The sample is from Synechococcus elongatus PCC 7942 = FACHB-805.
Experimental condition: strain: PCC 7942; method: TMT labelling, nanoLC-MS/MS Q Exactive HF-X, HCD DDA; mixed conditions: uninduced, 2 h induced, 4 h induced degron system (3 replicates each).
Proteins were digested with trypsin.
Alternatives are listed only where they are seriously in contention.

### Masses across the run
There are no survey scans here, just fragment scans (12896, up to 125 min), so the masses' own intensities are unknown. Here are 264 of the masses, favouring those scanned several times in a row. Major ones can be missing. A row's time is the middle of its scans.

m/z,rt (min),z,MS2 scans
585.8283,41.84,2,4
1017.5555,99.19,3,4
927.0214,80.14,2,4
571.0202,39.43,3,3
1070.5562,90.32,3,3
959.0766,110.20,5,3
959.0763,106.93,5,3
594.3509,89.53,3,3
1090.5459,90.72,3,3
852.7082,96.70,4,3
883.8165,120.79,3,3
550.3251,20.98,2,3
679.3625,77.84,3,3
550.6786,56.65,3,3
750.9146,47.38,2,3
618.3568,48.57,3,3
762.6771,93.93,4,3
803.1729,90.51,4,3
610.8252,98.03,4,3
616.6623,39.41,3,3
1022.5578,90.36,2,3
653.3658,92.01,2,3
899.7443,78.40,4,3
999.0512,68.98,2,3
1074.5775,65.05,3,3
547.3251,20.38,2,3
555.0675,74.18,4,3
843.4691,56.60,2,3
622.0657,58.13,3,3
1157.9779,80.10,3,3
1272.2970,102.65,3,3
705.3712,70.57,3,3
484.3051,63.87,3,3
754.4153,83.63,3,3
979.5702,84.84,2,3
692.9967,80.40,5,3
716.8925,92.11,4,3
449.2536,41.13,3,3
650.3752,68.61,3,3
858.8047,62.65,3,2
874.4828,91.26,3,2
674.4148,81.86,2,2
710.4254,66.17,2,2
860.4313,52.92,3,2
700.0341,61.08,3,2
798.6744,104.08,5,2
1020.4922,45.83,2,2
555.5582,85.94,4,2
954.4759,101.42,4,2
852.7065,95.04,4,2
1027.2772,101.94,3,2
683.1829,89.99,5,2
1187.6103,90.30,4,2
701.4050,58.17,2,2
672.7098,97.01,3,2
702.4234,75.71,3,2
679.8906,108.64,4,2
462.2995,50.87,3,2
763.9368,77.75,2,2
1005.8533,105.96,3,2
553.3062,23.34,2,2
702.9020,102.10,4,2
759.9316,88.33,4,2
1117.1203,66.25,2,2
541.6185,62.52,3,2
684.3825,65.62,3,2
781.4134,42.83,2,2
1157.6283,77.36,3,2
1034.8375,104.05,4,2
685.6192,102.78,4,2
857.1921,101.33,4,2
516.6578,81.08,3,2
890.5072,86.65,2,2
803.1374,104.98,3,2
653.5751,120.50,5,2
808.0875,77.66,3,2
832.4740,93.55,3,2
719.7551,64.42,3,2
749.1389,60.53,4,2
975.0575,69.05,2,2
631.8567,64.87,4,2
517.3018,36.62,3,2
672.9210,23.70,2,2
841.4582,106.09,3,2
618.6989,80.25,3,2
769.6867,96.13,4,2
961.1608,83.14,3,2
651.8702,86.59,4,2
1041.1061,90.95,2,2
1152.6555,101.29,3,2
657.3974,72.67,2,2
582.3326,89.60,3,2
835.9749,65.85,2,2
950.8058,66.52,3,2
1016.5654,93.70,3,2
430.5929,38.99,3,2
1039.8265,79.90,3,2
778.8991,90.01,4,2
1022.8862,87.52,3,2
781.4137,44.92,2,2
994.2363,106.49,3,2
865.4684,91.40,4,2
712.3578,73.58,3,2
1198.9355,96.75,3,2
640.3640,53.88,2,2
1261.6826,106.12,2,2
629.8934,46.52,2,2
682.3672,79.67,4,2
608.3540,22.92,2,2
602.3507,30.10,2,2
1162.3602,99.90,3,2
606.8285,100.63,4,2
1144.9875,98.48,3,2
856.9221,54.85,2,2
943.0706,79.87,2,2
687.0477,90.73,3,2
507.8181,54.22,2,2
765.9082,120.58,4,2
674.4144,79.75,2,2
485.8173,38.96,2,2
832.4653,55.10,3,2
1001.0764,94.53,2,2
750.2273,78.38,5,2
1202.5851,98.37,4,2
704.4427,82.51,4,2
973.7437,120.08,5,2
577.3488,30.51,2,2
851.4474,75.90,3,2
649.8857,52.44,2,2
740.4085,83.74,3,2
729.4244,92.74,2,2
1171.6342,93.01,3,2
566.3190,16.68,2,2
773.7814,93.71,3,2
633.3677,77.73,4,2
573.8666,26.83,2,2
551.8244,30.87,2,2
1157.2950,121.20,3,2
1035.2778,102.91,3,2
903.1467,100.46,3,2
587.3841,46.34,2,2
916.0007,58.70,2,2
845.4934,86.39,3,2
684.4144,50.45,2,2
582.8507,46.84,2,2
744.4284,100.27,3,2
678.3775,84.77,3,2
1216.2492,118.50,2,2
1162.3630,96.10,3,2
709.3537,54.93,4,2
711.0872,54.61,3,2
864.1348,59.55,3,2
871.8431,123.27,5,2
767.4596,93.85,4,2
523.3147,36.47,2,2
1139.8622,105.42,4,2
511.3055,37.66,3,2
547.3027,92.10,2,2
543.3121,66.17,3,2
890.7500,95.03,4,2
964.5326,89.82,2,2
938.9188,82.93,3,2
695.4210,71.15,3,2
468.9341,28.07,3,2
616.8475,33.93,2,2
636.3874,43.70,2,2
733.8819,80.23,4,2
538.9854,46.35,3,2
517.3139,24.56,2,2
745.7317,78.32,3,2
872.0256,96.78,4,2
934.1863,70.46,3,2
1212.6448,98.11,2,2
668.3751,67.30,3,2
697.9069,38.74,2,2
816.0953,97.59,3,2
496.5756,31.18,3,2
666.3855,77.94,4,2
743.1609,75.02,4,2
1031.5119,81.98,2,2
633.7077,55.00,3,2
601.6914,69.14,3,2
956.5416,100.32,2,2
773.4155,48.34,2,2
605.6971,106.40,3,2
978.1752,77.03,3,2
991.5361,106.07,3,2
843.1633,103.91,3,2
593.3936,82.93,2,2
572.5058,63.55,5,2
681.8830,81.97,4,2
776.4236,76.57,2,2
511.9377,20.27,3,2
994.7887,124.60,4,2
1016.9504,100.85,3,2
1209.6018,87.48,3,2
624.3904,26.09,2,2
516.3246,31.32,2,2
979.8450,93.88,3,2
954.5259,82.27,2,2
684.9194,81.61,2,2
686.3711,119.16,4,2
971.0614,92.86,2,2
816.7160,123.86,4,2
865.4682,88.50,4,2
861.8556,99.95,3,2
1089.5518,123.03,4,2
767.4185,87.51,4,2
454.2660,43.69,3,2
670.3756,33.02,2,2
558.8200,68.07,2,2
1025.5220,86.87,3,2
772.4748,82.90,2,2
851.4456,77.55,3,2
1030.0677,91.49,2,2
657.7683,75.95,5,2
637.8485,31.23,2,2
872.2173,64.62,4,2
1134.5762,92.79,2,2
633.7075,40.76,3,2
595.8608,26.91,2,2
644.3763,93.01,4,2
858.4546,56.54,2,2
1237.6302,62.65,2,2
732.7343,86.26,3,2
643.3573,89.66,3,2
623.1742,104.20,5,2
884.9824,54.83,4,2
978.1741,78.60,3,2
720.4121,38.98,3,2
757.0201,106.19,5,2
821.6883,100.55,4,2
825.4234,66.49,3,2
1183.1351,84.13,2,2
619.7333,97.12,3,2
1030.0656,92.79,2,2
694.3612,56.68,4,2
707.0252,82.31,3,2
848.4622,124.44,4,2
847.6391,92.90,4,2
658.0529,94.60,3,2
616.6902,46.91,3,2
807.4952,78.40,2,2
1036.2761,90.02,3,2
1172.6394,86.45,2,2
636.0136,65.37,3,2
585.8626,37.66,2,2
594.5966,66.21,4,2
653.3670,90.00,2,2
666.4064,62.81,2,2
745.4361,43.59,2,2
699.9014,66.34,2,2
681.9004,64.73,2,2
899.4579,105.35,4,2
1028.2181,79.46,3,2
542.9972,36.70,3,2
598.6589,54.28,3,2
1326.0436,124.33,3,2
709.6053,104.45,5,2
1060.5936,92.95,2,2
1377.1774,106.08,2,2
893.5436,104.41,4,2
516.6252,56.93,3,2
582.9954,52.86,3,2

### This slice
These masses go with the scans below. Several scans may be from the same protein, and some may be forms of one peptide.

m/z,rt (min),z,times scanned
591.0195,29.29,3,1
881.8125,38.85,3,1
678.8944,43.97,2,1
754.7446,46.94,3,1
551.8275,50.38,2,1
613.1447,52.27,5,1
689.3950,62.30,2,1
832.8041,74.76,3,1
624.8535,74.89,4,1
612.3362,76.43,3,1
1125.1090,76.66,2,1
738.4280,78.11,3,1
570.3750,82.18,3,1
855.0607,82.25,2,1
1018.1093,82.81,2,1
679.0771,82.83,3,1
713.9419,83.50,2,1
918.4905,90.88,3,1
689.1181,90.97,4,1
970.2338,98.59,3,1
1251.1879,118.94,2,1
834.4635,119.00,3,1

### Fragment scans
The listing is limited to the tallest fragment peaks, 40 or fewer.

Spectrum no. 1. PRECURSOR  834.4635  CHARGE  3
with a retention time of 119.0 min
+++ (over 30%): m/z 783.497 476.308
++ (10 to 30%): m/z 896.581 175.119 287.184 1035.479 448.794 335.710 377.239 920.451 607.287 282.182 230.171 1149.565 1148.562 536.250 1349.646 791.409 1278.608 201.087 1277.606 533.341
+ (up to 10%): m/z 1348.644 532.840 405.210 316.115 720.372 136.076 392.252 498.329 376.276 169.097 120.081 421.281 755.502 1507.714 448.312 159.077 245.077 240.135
First choice: (+229.16)-FVPPLIVSAAEIDEALAMTER
Est. probability: 90%
Fragment assignments: Imm-F = 120.08; int. SA = 159.08; y(1) = 175.12; int. AE = 201.09; cleaved tag = 230.17; int. DE = 245.08; int. DEA = 316.12; b(1) = 377.24; y(3) = 405.21; int. PPLI = 421.28; a(2) = 448.31; b(2) = 476.31; y(4) = 536.25; y(5) = 607.29; y(6) = 720.37; a(5) = 755.50; b(5) = 783.50; y(7) = 791.41; b(6) = 896.58; y(8) = 920.45; y(9) = 1035.48; y(10) = 1148.56; y(10) isotope = 1149.57; y(11) = 1277.61; y(11) isotope = 1278.61; y(12) = 1348.64; y(12) isotope = 1349.65

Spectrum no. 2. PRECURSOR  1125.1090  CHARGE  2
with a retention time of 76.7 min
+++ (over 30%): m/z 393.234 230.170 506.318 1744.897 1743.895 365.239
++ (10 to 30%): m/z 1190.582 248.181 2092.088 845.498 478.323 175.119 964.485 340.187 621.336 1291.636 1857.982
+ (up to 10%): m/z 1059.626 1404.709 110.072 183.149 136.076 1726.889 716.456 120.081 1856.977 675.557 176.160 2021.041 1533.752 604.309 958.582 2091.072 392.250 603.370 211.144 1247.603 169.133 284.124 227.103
First choice: (+229.16)-YLPLEITPEGASQPVYSR
Est. probability: 99%
Fragment assignments: Imm-Y = 136.08; y(1) = 175.12; int. LP-CO = 183.15; int. LP = 211.14; int. PE = 227.10; cleaved tag = 230.17; int. PEG = 284.12; int. PLE = 340.19; a(1) = 365.24; b(1) = 393.23; a(2) = 478.32; b(2) = 506.32; b(3) = 603.37; y(5)-NH3 = 604.31; y(5) = 621.34; b(4) = 716.46; b(5) = 845.50; b(6) = 958.58; y(9) = 964.49; b(7) = 1059.63; y(11) = 1190.58; y(12) = 1291.64; y(13) = 1404.71; y(14) = 1533.75; y(16) = 1743.90; y(16) isotope = 1744.90; y(17) = 1856.98; y(17) isotope = 1857.98

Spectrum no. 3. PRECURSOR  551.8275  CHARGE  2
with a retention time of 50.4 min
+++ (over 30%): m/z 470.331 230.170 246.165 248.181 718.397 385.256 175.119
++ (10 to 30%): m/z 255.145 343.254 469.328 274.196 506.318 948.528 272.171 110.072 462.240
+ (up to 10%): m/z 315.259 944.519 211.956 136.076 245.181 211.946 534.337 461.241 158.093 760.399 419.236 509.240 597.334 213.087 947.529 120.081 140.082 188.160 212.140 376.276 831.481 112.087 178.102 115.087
First choice: (+229.16)-LYPDIPR
Est. probability: 99%
Fragment assignments: Imm-R-NH3 = 112.09; Imm-Y = 136.08; y(1)-NH3 = 158.09; y(1) = 175.12; cleaved tag = 230.17; y(2)-NH3 = 255.15; y(2) = 272.17; a(1) = 315.26; b(1) = 343.25; y(3) = 385.26; b(2) = 506.32; y(5) = 597.33; b(4) = 718.40; y(6) = 760.40; b(5) = 831.48

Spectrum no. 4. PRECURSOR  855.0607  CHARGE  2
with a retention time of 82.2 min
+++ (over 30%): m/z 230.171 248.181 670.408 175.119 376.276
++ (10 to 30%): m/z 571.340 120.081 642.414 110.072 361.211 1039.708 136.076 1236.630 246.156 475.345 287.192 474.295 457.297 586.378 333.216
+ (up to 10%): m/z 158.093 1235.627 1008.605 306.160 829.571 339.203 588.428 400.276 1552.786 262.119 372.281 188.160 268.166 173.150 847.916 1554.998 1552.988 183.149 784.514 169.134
First choice: (+229.16)-GLGGGVPIGALLVK(+229.16)
Est. probability: 99%
Fragment assignments: cleaved tag = 230.17; int. PIG = 268.17; b(1) = 287.19; int. PIGA = 339.20; a(2) = 372.28; y(1) = 376.28; b(2) = 400.28; b(3) = 457.30; y(2) = 475.35; b(5) = 571.34; y(3) = 588.43; a(6) = 642.41; b(6) = 670.41; y(6) = 829.57; b(10) = 1008.61; y(8) = 1039.71

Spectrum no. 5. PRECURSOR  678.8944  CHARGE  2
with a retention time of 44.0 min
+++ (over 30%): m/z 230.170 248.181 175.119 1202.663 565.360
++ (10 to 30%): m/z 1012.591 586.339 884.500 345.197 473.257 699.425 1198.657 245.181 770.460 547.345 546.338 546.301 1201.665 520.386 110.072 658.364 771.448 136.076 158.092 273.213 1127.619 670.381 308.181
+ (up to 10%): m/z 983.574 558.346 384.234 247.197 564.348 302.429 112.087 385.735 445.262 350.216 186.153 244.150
First choice: (+229.16)-DQLLANVQAR
Est. probability: 99%
Fragment assignments: Imm-R-NH3 = 112.09; y(1)-NH3 = 158.09; y(1) = 175.12; cleaved tag = 230.17; b(1) = 345.20; a(2) = 445.26; b(2) = 473.26; a(3) = 558.35; b(3) = 586.34; y(6) = 658.36; precursor-NH3++ = 670.38; b(4) = 699.43; b(5) = 770.46; y(7) = 771.45; b(6) = 884.50; b(7) = 983.57; y(9) = 1012.59

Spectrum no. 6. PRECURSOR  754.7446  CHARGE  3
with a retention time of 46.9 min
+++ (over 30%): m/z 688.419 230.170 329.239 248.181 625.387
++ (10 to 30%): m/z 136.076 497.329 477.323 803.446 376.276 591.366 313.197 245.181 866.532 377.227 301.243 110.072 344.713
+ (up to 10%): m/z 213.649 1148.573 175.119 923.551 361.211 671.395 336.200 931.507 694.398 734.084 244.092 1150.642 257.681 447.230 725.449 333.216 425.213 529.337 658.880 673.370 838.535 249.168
First choice: (+229.16)-VPAQQLGTGSYQDPNTK(+229.16)
Est. probability: 99%
Fragment assignments: Imm-Y = 136.08; cleaved tag = 230.17; int. QD = 244.09; a(1) = 301.24; b(1) = 329.24; y(4)-NH3++ = 336.20; y(4)++ = 344.71; y(1) = 376.28; int. PAQQ = 425.21; y(2) = 477.32; b(3) = 497.33; y(3) = 591.37; b(4) = 625.39; y(4)-NH3 = 671.40; y(4) = 688.42; y(5) = 803.45; a(6) = 838.54; b(6) = 866.53; b(7) = 923.55; y(6) = 931.51; b(10)-H2O = 1150.64

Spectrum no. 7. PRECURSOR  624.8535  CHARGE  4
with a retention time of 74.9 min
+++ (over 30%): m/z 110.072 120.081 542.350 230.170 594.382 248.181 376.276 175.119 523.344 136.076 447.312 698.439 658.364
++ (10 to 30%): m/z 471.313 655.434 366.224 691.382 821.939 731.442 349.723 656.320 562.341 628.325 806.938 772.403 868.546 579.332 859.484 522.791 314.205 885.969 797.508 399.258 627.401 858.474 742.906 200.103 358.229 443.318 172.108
First choice: (+229.16)-AGLAIAQVMERDQLLANVQAR
Est. probability: 99%
Fragment assignments: y(1) = 175.12; cleaved tag = 230.17; b(2) = 358.23; a(3) = 443.32; b(3) = 471.31; b(4) = 542.35; b(5) = 655.43; y(6) = 658.36; b(12)++ = 742.91; y(13)++ = 772.40; b(13)++ = 806.94; y(14)++ = 821.94; y(15)++ = 885.97

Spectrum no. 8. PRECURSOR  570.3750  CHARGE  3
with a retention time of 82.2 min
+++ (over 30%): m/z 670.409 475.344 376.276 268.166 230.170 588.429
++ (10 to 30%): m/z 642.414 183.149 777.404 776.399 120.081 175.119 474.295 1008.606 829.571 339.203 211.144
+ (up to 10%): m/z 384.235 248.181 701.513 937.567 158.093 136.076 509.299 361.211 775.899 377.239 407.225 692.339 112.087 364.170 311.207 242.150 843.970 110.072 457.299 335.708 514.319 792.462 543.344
The same neutral mass as scan 4, at another charge and at about the same time. Recurring here: that scan's b(3), b(6), b(10), y(1), y(2), y(3) and y(6).
First choice: (+229.16)-GLGGGVPIGALLVK(+229.16)
Est. probability: 99%
Fragment assignments: int. PI-CO = 183.15; int. PI = 211.14; cleaved tag = 230.17; int. IGA = 242.15; int. PIG = 268.17; int. PIGA = 339.20; y(1) = 376.28; b(3) = 457.30; y(2) = 475.34; b(4) = 514.32; y(3) = 588.43; a(6) = 642.41; b(6) = 670.41; y(4) = 701.51; y(6) = 829.57; b(9) = 937.57; b(10) = 1008.61

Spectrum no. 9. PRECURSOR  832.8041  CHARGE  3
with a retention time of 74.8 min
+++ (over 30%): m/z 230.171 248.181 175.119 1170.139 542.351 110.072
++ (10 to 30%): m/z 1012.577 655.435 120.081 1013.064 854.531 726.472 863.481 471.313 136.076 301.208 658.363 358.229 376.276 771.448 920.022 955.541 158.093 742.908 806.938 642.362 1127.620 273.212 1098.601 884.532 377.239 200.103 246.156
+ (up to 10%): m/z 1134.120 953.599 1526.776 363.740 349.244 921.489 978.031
Same neutral mass as scan 7, at another charge and at about the same time. Shared peaks include that scan's b(2), b(3), b(4), b(5), b(12)++, b(13)++, y(1) and y(6).
First choice: (+229.16)-AGLAIAQVMERDQLLANVQAR
Est. probability: 99%
Fragment assignments: y(1)-NH3 = 158.09; y(1) = 175.12; int. AQ = 200.10; cleaved tag = 230.17; y(2) = 246.16; a(1) = 273.21; b(1) = 301.21; b(2) = 358.23; b(3) = 471.31; b(4) = 542.35; y(11)++ = 642.36; b(5) = 655.44; y(6) = 658.36; b(6) = 726.47; b(12)++ = 742.91; y(7) = 771.45; b(13)++ = 806.94; b(7) = 854.53; b(14)++ = 863.48; y(8) = 884.53; b(15)++ = 920.02; y(16)++ = 921.49; b(8) = 953.60; b(16)++ = 955.54; y(17)++ = 978.03; y(20)++ = 1098.60; y(10) = 1127.62; y(13)-NH3 = 1526.78

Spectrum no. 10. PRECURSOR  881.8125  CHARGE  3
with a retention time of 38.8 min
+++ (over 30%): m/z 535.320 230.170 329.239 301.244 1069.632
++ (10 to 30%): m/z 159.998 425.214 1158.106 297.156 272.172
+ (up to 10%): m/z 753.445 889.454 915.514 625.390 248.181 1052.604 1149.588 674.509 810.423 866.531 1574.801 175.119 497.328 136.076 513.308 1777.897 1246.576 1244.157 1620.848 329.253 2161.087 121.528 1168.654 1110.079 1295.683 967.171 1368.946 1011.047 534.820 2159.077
Against scan 6, the neutral mass is about 381.20 Da heavier. Shared peaks include that scan's b(1), b(3), b(4) and b(6). Moved by the same mass, divided by the ion's charge: that scan's y(4) to 1069.63 (y(7) here), y(4)++ to 535.32 (y(7)++ here).
First choice: (+229.16)-VPAQQLGTGSYQDPNTK(+229.16)QPR
Est. probability: 99%
Fragment assignments: Imm-Y = 136.08; y(1) = 175.12; cleaved tag = 230.17; y(2) = 272.17; int. PAQ = 297.16; a(1) = 301.24; b(1) = 329.24; int. PAQQ = 425.21; b(3) = 497.33; y(7)++ = 535.32; b(4) = 625.39; b(5) = 753.45; y(12)++ = 810.42; b(6) = 866.53; y(14)++ = 889.45; y(7)-NH3 = 1052.60; y(7) = 1069.63; y(19)-NH3++ = 1149.59; y(19)++ = 1158.11; b(10) = 1168.65; y(9)-NH3 = 1295.68; b(13) = 1574.80; y(14) = 1777.90

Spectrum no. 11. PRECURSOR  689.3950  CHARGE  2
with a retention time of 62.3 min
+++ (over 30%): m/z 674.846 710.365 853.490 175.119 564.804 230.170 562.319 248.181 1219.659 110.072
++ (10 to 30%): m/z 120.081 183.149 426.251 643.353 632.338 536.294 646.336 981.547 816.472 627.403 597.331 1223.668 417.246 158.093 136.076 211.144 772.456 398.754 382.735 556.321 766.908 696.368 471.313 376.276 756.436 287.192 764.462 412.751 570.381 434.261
First choice: (+229.16)-GFQPLVQGFR
Est. probability: 99%
Fragment assignments: Imm-F = 120.08; y(1)-NH3 = 158.09; y(1) = 175.12; cleaved tag = 230.17; b(1) = 287.19; b(2) = 434.26; b(3) = 562.32; b(5) = 772.46; y(7) = 816.47
Apparently also in the isolation window: (+229.16)-AAVVGHSYGGYGALAVAGAPLSPVNAR, 4+, precursor 689.37. Ions: b(3) = 471.31; y(5) = 556.32; b(4) = 570.38; b(5) = 627.40; y(6) = 643.35; y(7) = 756.44; b(6) = 764.46; y(8) = 853.49; y(10) = 981.55

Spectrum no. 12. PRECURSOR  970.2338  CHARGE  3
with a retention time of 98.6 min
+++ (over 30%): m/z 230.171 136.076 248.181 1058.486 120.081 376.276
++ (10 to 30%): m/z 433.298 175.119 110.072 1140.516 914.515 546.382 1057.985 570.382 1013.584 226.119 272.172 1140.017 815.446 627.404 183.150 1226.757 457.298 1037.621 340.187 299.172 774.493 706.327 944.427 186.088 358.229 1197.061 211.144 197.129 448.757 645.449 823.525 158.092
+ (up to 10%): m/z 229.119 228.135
First choice: (+229.16)-LEGNATVVLTVNNQPIEIEVLGK(+229.16)
Est. probability: 90%
Fragment assignments: cleaved tag = 230.17; int. PIE = 340.19; y(1) = 376.28; y(2) = 433.30; y(3) = 546.38; y(4) = 645.45; y(5) = 774.49; b(6) = 815.45; b(7) = 914.52; b(8) = 1013.58; y(9) = 1226.76

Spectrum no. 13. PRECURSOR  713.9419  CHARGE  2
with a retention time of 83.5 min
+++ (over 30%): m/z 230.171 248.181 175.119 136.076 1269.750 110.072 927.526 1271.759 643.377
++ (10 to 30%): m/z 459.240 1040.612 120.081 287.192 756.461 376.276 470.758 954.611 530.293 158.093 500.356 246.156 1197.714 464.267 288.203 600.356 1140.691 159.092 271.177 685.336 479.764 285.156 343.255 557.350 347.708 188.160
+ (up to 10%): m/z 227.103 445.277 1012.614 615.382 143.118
First choice: (+229.16)-GWGLINGLVLR
Est. probability: 99%
Fragment assignments: y(1)-NH3 = 158.09; Imm-W = 159.09; y(1) = 175.12; cleaved tag = 230.17; y(2)-NH3 = 271.18; int. ING = 285.16; b(1) = 287.19; y(2) = 288.20; a(2) = 445.28; y(4) = 500.36; b(3) = 530.29; a(4) = 615.38; b(4) = 643.38; b(5) = 756.46; b(7) = 927.53; y(9) = 954.61; a(8) = 1012.61; b(8) = 1040.61; y(10) = 1140.69

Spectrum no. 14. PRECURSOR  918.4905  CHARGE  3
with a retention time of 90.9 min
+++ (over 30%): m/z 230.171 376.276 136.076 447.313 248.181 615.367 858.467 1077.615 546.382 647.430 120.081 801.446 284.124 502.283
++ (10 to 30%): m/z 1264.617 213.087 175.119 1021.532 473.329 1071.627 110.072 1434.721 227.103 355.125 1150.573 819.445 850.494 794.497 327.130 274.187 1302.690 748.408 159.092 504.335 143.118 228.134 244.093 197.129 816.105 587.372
First choice: (+229.16)-SGQLWGYENLGIEPDAFTVAK(+229.16)
Est. probability: 99%
Fragment assignments: Imm-F = 120.08; Imm-Y = 136.08; Imm-W = 159.09; int. PD = 213.09; int. EP = 227.10; int. NL = 228.13; cleaved tag = 230.17; int. EN = 244.09; int. PDA = 284.12; y(1) = 376.28; y(2) = 447.31; b(3) = 502.28; y(3) = 546.38; a(4) = 587.37; b(4) = 615.37; y(4) = 647.43; y(5) = 794.50; b(5) = 801.45; b(6) = 858.47; b(7) = 1021.53; y(8) = 1077.62; b(8) = 1150.57; b(9) = 1264.62; b(11) = 1434.72

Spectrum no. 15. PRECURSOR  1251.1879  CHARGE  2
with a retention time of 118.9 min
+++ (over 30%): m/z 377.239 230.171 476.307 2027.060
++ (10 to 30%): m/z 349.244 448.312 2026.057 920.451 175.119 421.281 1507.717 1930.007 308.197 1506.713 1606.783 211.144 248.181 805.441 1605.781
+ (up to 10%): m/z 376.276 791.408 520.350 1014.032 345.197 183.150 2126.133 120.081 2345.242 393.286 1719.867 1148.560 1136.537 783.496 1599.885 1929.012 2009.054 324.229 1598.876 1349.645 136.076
The same neutral mass as scan 1, at another charge and at about the same time. Shared peaks include scan 1's b(1), b(2), b(5), y(1), y(7), y(8) and y(10).
First choice: (+229.16)-FVPPLIVSAAEIDEALAMTER
Est. probability: 99%
Fragment assignments: Imm-F = 120.08; y(1) = 175.12; int. PL-CO = 183.15; int. PL = 211.14; cleaved tag = 230.17; int. PPL = 308.20; int. PLI = 324.23; a(1) = 349.24; b(1) = 377.24; int. PPLI = 421.28; a(2) = 448.31; b(2) = 476.31; int. PPLIV = 520.35; b(5) = 783.50; y(7) = 791.41; y(8) = 920.45; y(10) = 1148.56; y(14) = 1506.71; y(14) isotope = 1507.72; y(15) = 1605.78; y(15) isotope = 1606.78; y(18) = 1929.01; y(18) isotope = 1930.01; y(19) = 2026.06

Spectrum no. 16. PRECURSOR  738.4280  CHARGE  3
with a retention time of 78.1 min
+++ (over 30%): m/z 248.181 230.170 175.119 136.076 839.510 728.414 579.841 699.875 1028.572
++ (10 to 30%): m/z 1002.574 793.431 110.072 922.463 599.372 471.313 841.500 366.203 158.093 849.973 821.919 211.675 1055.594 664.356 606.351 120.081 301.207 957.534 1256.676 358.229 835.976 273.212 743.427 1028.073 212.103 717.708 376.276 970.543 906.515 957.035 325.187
First choice: (+229.16)-AGLQELVDRYPNLLAGVR
Est. probability: 99%
Fragment assignments: Imm-Y = 136.08; y(1)-NH3 = 158.09; y(1) = 175.12; int. PN = 212.10; cleaved tag = 230.17; a(1) = 273.21; b(1) = 301.21; int. PNL = 325.19; b(2) = 358.23; b(3) = 471.31; y(10)++ = 579.84; b(4) = 599.37; b(9)++ = 606.35; b(5) = 728.41; y(13)++ = 743.43; b(12)++ = 793.43; y(8) = 839.51; b(6) = 841.50; b(13)++ = 849.97; b(14)++ = 906.52; y(17)++ = 957.04; y(17)++ isotope = 957.53; b(16)++ = 970.54; y(9) = 1002.57; b(8) = 1055.59; y(11)-NH3 = 1256.68

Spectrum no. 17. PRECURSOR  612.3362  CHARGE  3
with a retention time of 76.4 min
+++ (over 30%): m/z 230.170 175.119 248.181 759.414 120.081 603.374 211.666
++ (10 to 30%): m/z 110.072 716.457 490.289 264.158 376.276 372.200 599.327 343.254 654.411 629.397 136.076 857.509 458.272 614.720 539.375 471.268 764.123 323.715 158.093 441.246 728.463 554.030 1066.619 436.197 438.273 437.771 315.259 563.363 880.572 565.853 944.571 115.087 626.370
First choice: (+229.16)-M(+15.99)LLILDEVQVGM(+15.99)GR
Est. probability: 90%
Fragment assignments: y(1)-NH3 = 158.09; y(1) = 175.12; cleaved tag = 230.17; y(4)-CH4SO = 372.20; y(4) = 436.20; y(5)-CH4SO = 471.27; b(2) = 490.29; b(3)-CH4SO = 539.38; y(6)-CH4SO = 599.33; b(3) = 603.37; b(4) = 716.46; b(6)-CH4SO = 880.57; b(6) = 944.57

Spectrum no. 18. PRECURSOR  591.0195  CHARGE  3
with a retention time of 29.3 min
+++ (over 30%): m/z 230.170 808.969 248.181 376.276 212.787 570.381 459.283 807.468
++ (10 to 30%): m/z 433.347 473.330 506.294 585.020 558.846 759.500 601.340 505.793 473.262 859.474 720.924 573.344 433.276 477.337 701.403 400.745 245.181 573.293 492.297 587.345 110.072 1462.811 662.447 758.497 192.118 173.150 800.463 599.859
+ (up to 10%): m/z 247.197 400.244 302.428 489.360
First choice: (+229.16)-TLEQASVSRPPK(+229.16)
Est. probability: 99%
Fragment assignments: cleaved tag = 230.17; y(1) = 376.28; y(9)+++ = 400.24; y(2) = 473.33; y(3) = 570.38; b(3) = 573.34; precursor-H2O+++ = 585.02; y(9)++ = 599.86; b(9)++ = 601.34; b(4) = 701.40; y(11)++ = 720.92; b(6) = 859.47

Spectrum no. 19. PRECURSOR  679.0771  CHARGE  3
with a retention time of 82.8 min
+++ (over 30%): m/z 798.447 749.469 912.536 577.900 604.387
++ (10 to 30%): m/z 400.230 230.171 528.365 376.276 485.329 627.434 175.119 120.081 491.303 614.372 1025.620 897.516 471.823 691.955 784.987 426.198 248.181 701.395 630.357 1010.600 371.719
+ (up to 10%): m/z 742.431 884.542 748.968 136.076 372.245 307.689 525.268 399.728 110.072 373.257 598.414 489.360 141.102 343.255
First choice: (+229.16)-AAIEQGLLLVPAGAEVVR
Est. probability: 99%
Fragment assignments: y(1) = 175.12; cleaved tag = 230.17; b(2) = 372.25; y(3) = 373.26; y(8)++ = 399.73; int. PAGAE = 426.20; b(3) = 485.33; int. PAGAEV = 525.27; b(4) = 614.37; y(6) = 630.36; y(7) = 701.40; b(5) = 742.43; y(8) = 798.45; a(7) = 884.54; y(9) = 897.52; b(7) = 912.54; y(10) = 1010.60; b(8) = 1025.62

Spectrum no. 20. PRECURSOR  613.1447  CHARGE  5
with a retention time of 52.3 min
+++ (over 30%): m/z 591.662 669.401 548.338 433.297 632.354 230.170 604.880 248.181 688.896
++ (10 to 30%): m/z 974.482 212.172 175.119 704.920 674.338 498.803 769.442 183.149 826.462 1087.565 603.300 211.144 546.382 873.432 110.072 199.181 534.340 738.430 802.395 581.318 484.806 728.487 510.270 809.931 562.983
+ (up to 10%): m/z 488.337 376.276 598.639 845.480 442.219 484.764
First choice: (+229.16)-K(+229.16)HGNTVLEAENPIILTAQASFHGR
Est. probability: 99%
Fragment assignments: Imm-H = 110.07; y(1) = 175.12; int. PI-CO = 183.15; int. PI = 211.14; cleaved tag = 230.17; b(5)++ = 498.80; b(6)++ = 548.34; y(5) = 603.30; b(7)++ = 604.88; b(8)++ = 669.40; y(6) = 674.34; b(9)++ = 704.92; b(10)++ = 769.44; y(7) = 802.40; b(11)++ = 826.46; y(8) = 873.43; y(9) = 974.48; y(10) = 1087.57

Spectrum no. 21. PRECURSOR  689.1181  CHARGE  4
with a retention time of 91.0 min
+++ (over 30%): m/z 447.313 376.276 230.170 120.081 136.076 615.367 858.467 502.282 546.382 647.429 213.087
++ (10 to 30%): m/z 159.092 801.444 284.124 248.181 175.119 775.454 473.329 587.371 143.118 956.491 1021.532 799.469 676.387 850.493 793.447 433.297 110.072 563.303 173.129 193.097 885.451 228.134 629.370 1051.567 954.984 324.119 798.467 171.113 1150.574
Same neutral mass as scan 14, in a different charge state and at about the same time. Recurring here: scan 14's b(5), b(6), b(7), b(8), y(1), y(2), y(3) and y(4).
First choice: (+229.16)-SGQLWGYENLGIEPDAFTVAK(+229.16)
Est. probability: 99%
Fragment assignments: Imm-F = 120.08; Imm-Y = 136.08; int. LG-CO = 143.12; Imm-W = 159.09; int. LG = 171.11; int. PD = 213.09; int. NL = 228.13; cleaved tag = 230.17; int. PDA = 284.12; y(1) = 376.28; y(2) = 447.31; b(3) = 502.28; y(3) = 546.38; a(4) = 587.37; b(4) = 615.37; y(4) = 647.43; y(13)-H2O++ = 793.45; b(5) = 801.44; b(6) = 858.47; b(7) = 1021.53; b(8) = 1150.57

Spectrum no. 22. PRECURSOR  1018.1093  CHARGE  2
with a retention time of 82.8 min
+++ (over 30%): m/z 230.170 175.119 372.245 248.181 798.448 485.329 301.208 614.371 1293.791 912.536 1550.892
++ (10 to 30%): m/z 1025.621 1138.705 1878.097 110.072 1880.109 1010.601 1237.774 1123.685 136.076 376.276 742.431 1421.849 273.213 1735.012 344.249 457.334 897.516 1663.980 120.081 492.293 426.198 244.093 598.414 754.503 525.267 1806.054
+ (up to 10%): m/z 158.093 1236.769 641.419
Same neutral mass as scan 19, at another charge and at about the same time. The peaks in common include that scan's b(4), b(5), b(7), b(8), y(1), y(8), y(9) and y(10).
First choice: (+229.16)-AAIEQGLLLVPAGAEVVR
Est. probability: 99%
Fragment assignments: y(1)-NH3 = 158.09; y(1) = 175.12; cleaved tag = 230.17; a(1) = 273.21; b(1) = 301.21; a(2) = 344.25; b(2) = 372.25; int. PAGAE = 426.20; a(3) = 457.33; b(3) = 485.33; int. PAGAEV = 525.27; b(4) = 614.37; b(5) = 742.43; y(8) = 798.45; y(9) = 897.52; b(7) = 912.54; y(10) = 1010.60; b(8) = 1025.62; y(11) = 1123.69; b(9) = 1138.71; y(12) = 1236.77; b(10) = 1237.77; y(13) = 1293.79; y(14) = 1421.85; y(15) = 1550.89; y(16) = 1663.98; y(17) = 1735.01

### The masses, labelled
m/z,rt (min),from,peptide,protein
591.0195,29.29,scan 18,(+229.16)-TLEQASVSRPPK(+229.16),Peptidyl-prolyl cis-trans isomerase (Q31QI4)
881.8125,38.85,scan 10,(+229.16)-VPAQQLGTGSYQDPNTK(+229.16)QPR,Peptidyl-prolyl cis-trans isomerase (Q31QI4)
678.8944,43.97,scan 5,(+229.16)-DQLLANVQAR,argD
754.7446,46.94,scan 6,(+229.16)-VPAQQLGTGSYQDPNTK(+229.16),Peptidyl-prolyl cis-trans isomerase (Q31QI4)
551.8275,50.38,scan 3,(+229.16)-LYPDIPR,Peptidyl-prolyl cis-trans isomerase (Q31QI4)
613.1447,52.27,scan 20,(+229.16)-K(+229.16)HGNTVLEAENPIILTAQASFHGR,argD
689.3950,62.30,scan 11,(+229.16)-GFQPLVQGFR,argD
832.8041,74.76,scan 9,(+229.16)-AGLAIAQVMERDQLLANVQAR,argD
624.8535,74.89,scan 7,(+229.16)-AGLAIAQVMERDQLLANVQAR,argD
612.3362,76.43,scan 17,(+229.16)-M(+15.99)LLILDEVQVGM(+15.99)GR,argD
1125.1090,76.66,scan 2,(+229.16)-YLPLEITPEGASQPVYSR,Peptidyl-prolyl cis-trans isomerase (Q31QI4)
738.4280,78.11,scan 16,(+229.16)-AGLQELVDRYPNLLAGVR,argD
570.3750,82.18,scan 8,(+229.16)-GLGGGVPIGALLVK(+229.16),argD
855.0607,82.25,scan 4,(+229.16)-GLGGGVPIGALLVK(+229.16),argD
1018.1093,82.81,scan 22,(+229.16)-AAIEQGLLLVPAGAEVVR,argD
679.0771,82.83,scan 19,(+229.16)-AAIEQGLLLVPAGAEVVR,argD
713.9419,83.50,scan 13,(+229.16)-GWGLINGLVLR,argD
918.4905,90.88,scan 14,(+229.16)-SGQLWGYENLGIEPDAFTVAK(+229.16),argD
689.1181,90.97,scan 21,(+229.16)-SGQLWGYENLGIEPDAFTVAK(+229.16),argD
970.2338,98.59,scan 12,(+229.16)-LEGNATVVLTVNNQPIEIEVLGK(+229.16),Peptidyl-prolyl cis-trans isomerase (Q31QI4)
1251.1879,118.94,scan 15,(+229.16)-FVPPLIVSAAEIDEALAMTER,argD
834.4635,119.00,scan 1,(+229.16)-FVPPLIVSAAEIDEALAMTER,argD

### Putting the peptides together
- Scans 1, 4, 5, 7, 8, 9, 11, 13, 14, 15, 16, 17, 19, 20, 21 and 22: 11 peptides of Acetylornithine aminotransferase (argD, Q31PP6). These scans cover residues 131-154, 170-179, 237-285, 309-329, 335-363 and 376-414 of its 422 residues.
- Scans 2, 3, 6, 10, 12 and 18: 6 peptides of Peptidyl-prolyl cis-trans isomerase (Synpcc7942_0653, Q31QI4). These scans cover residues 44-73 and 120-169 of its 243 residues.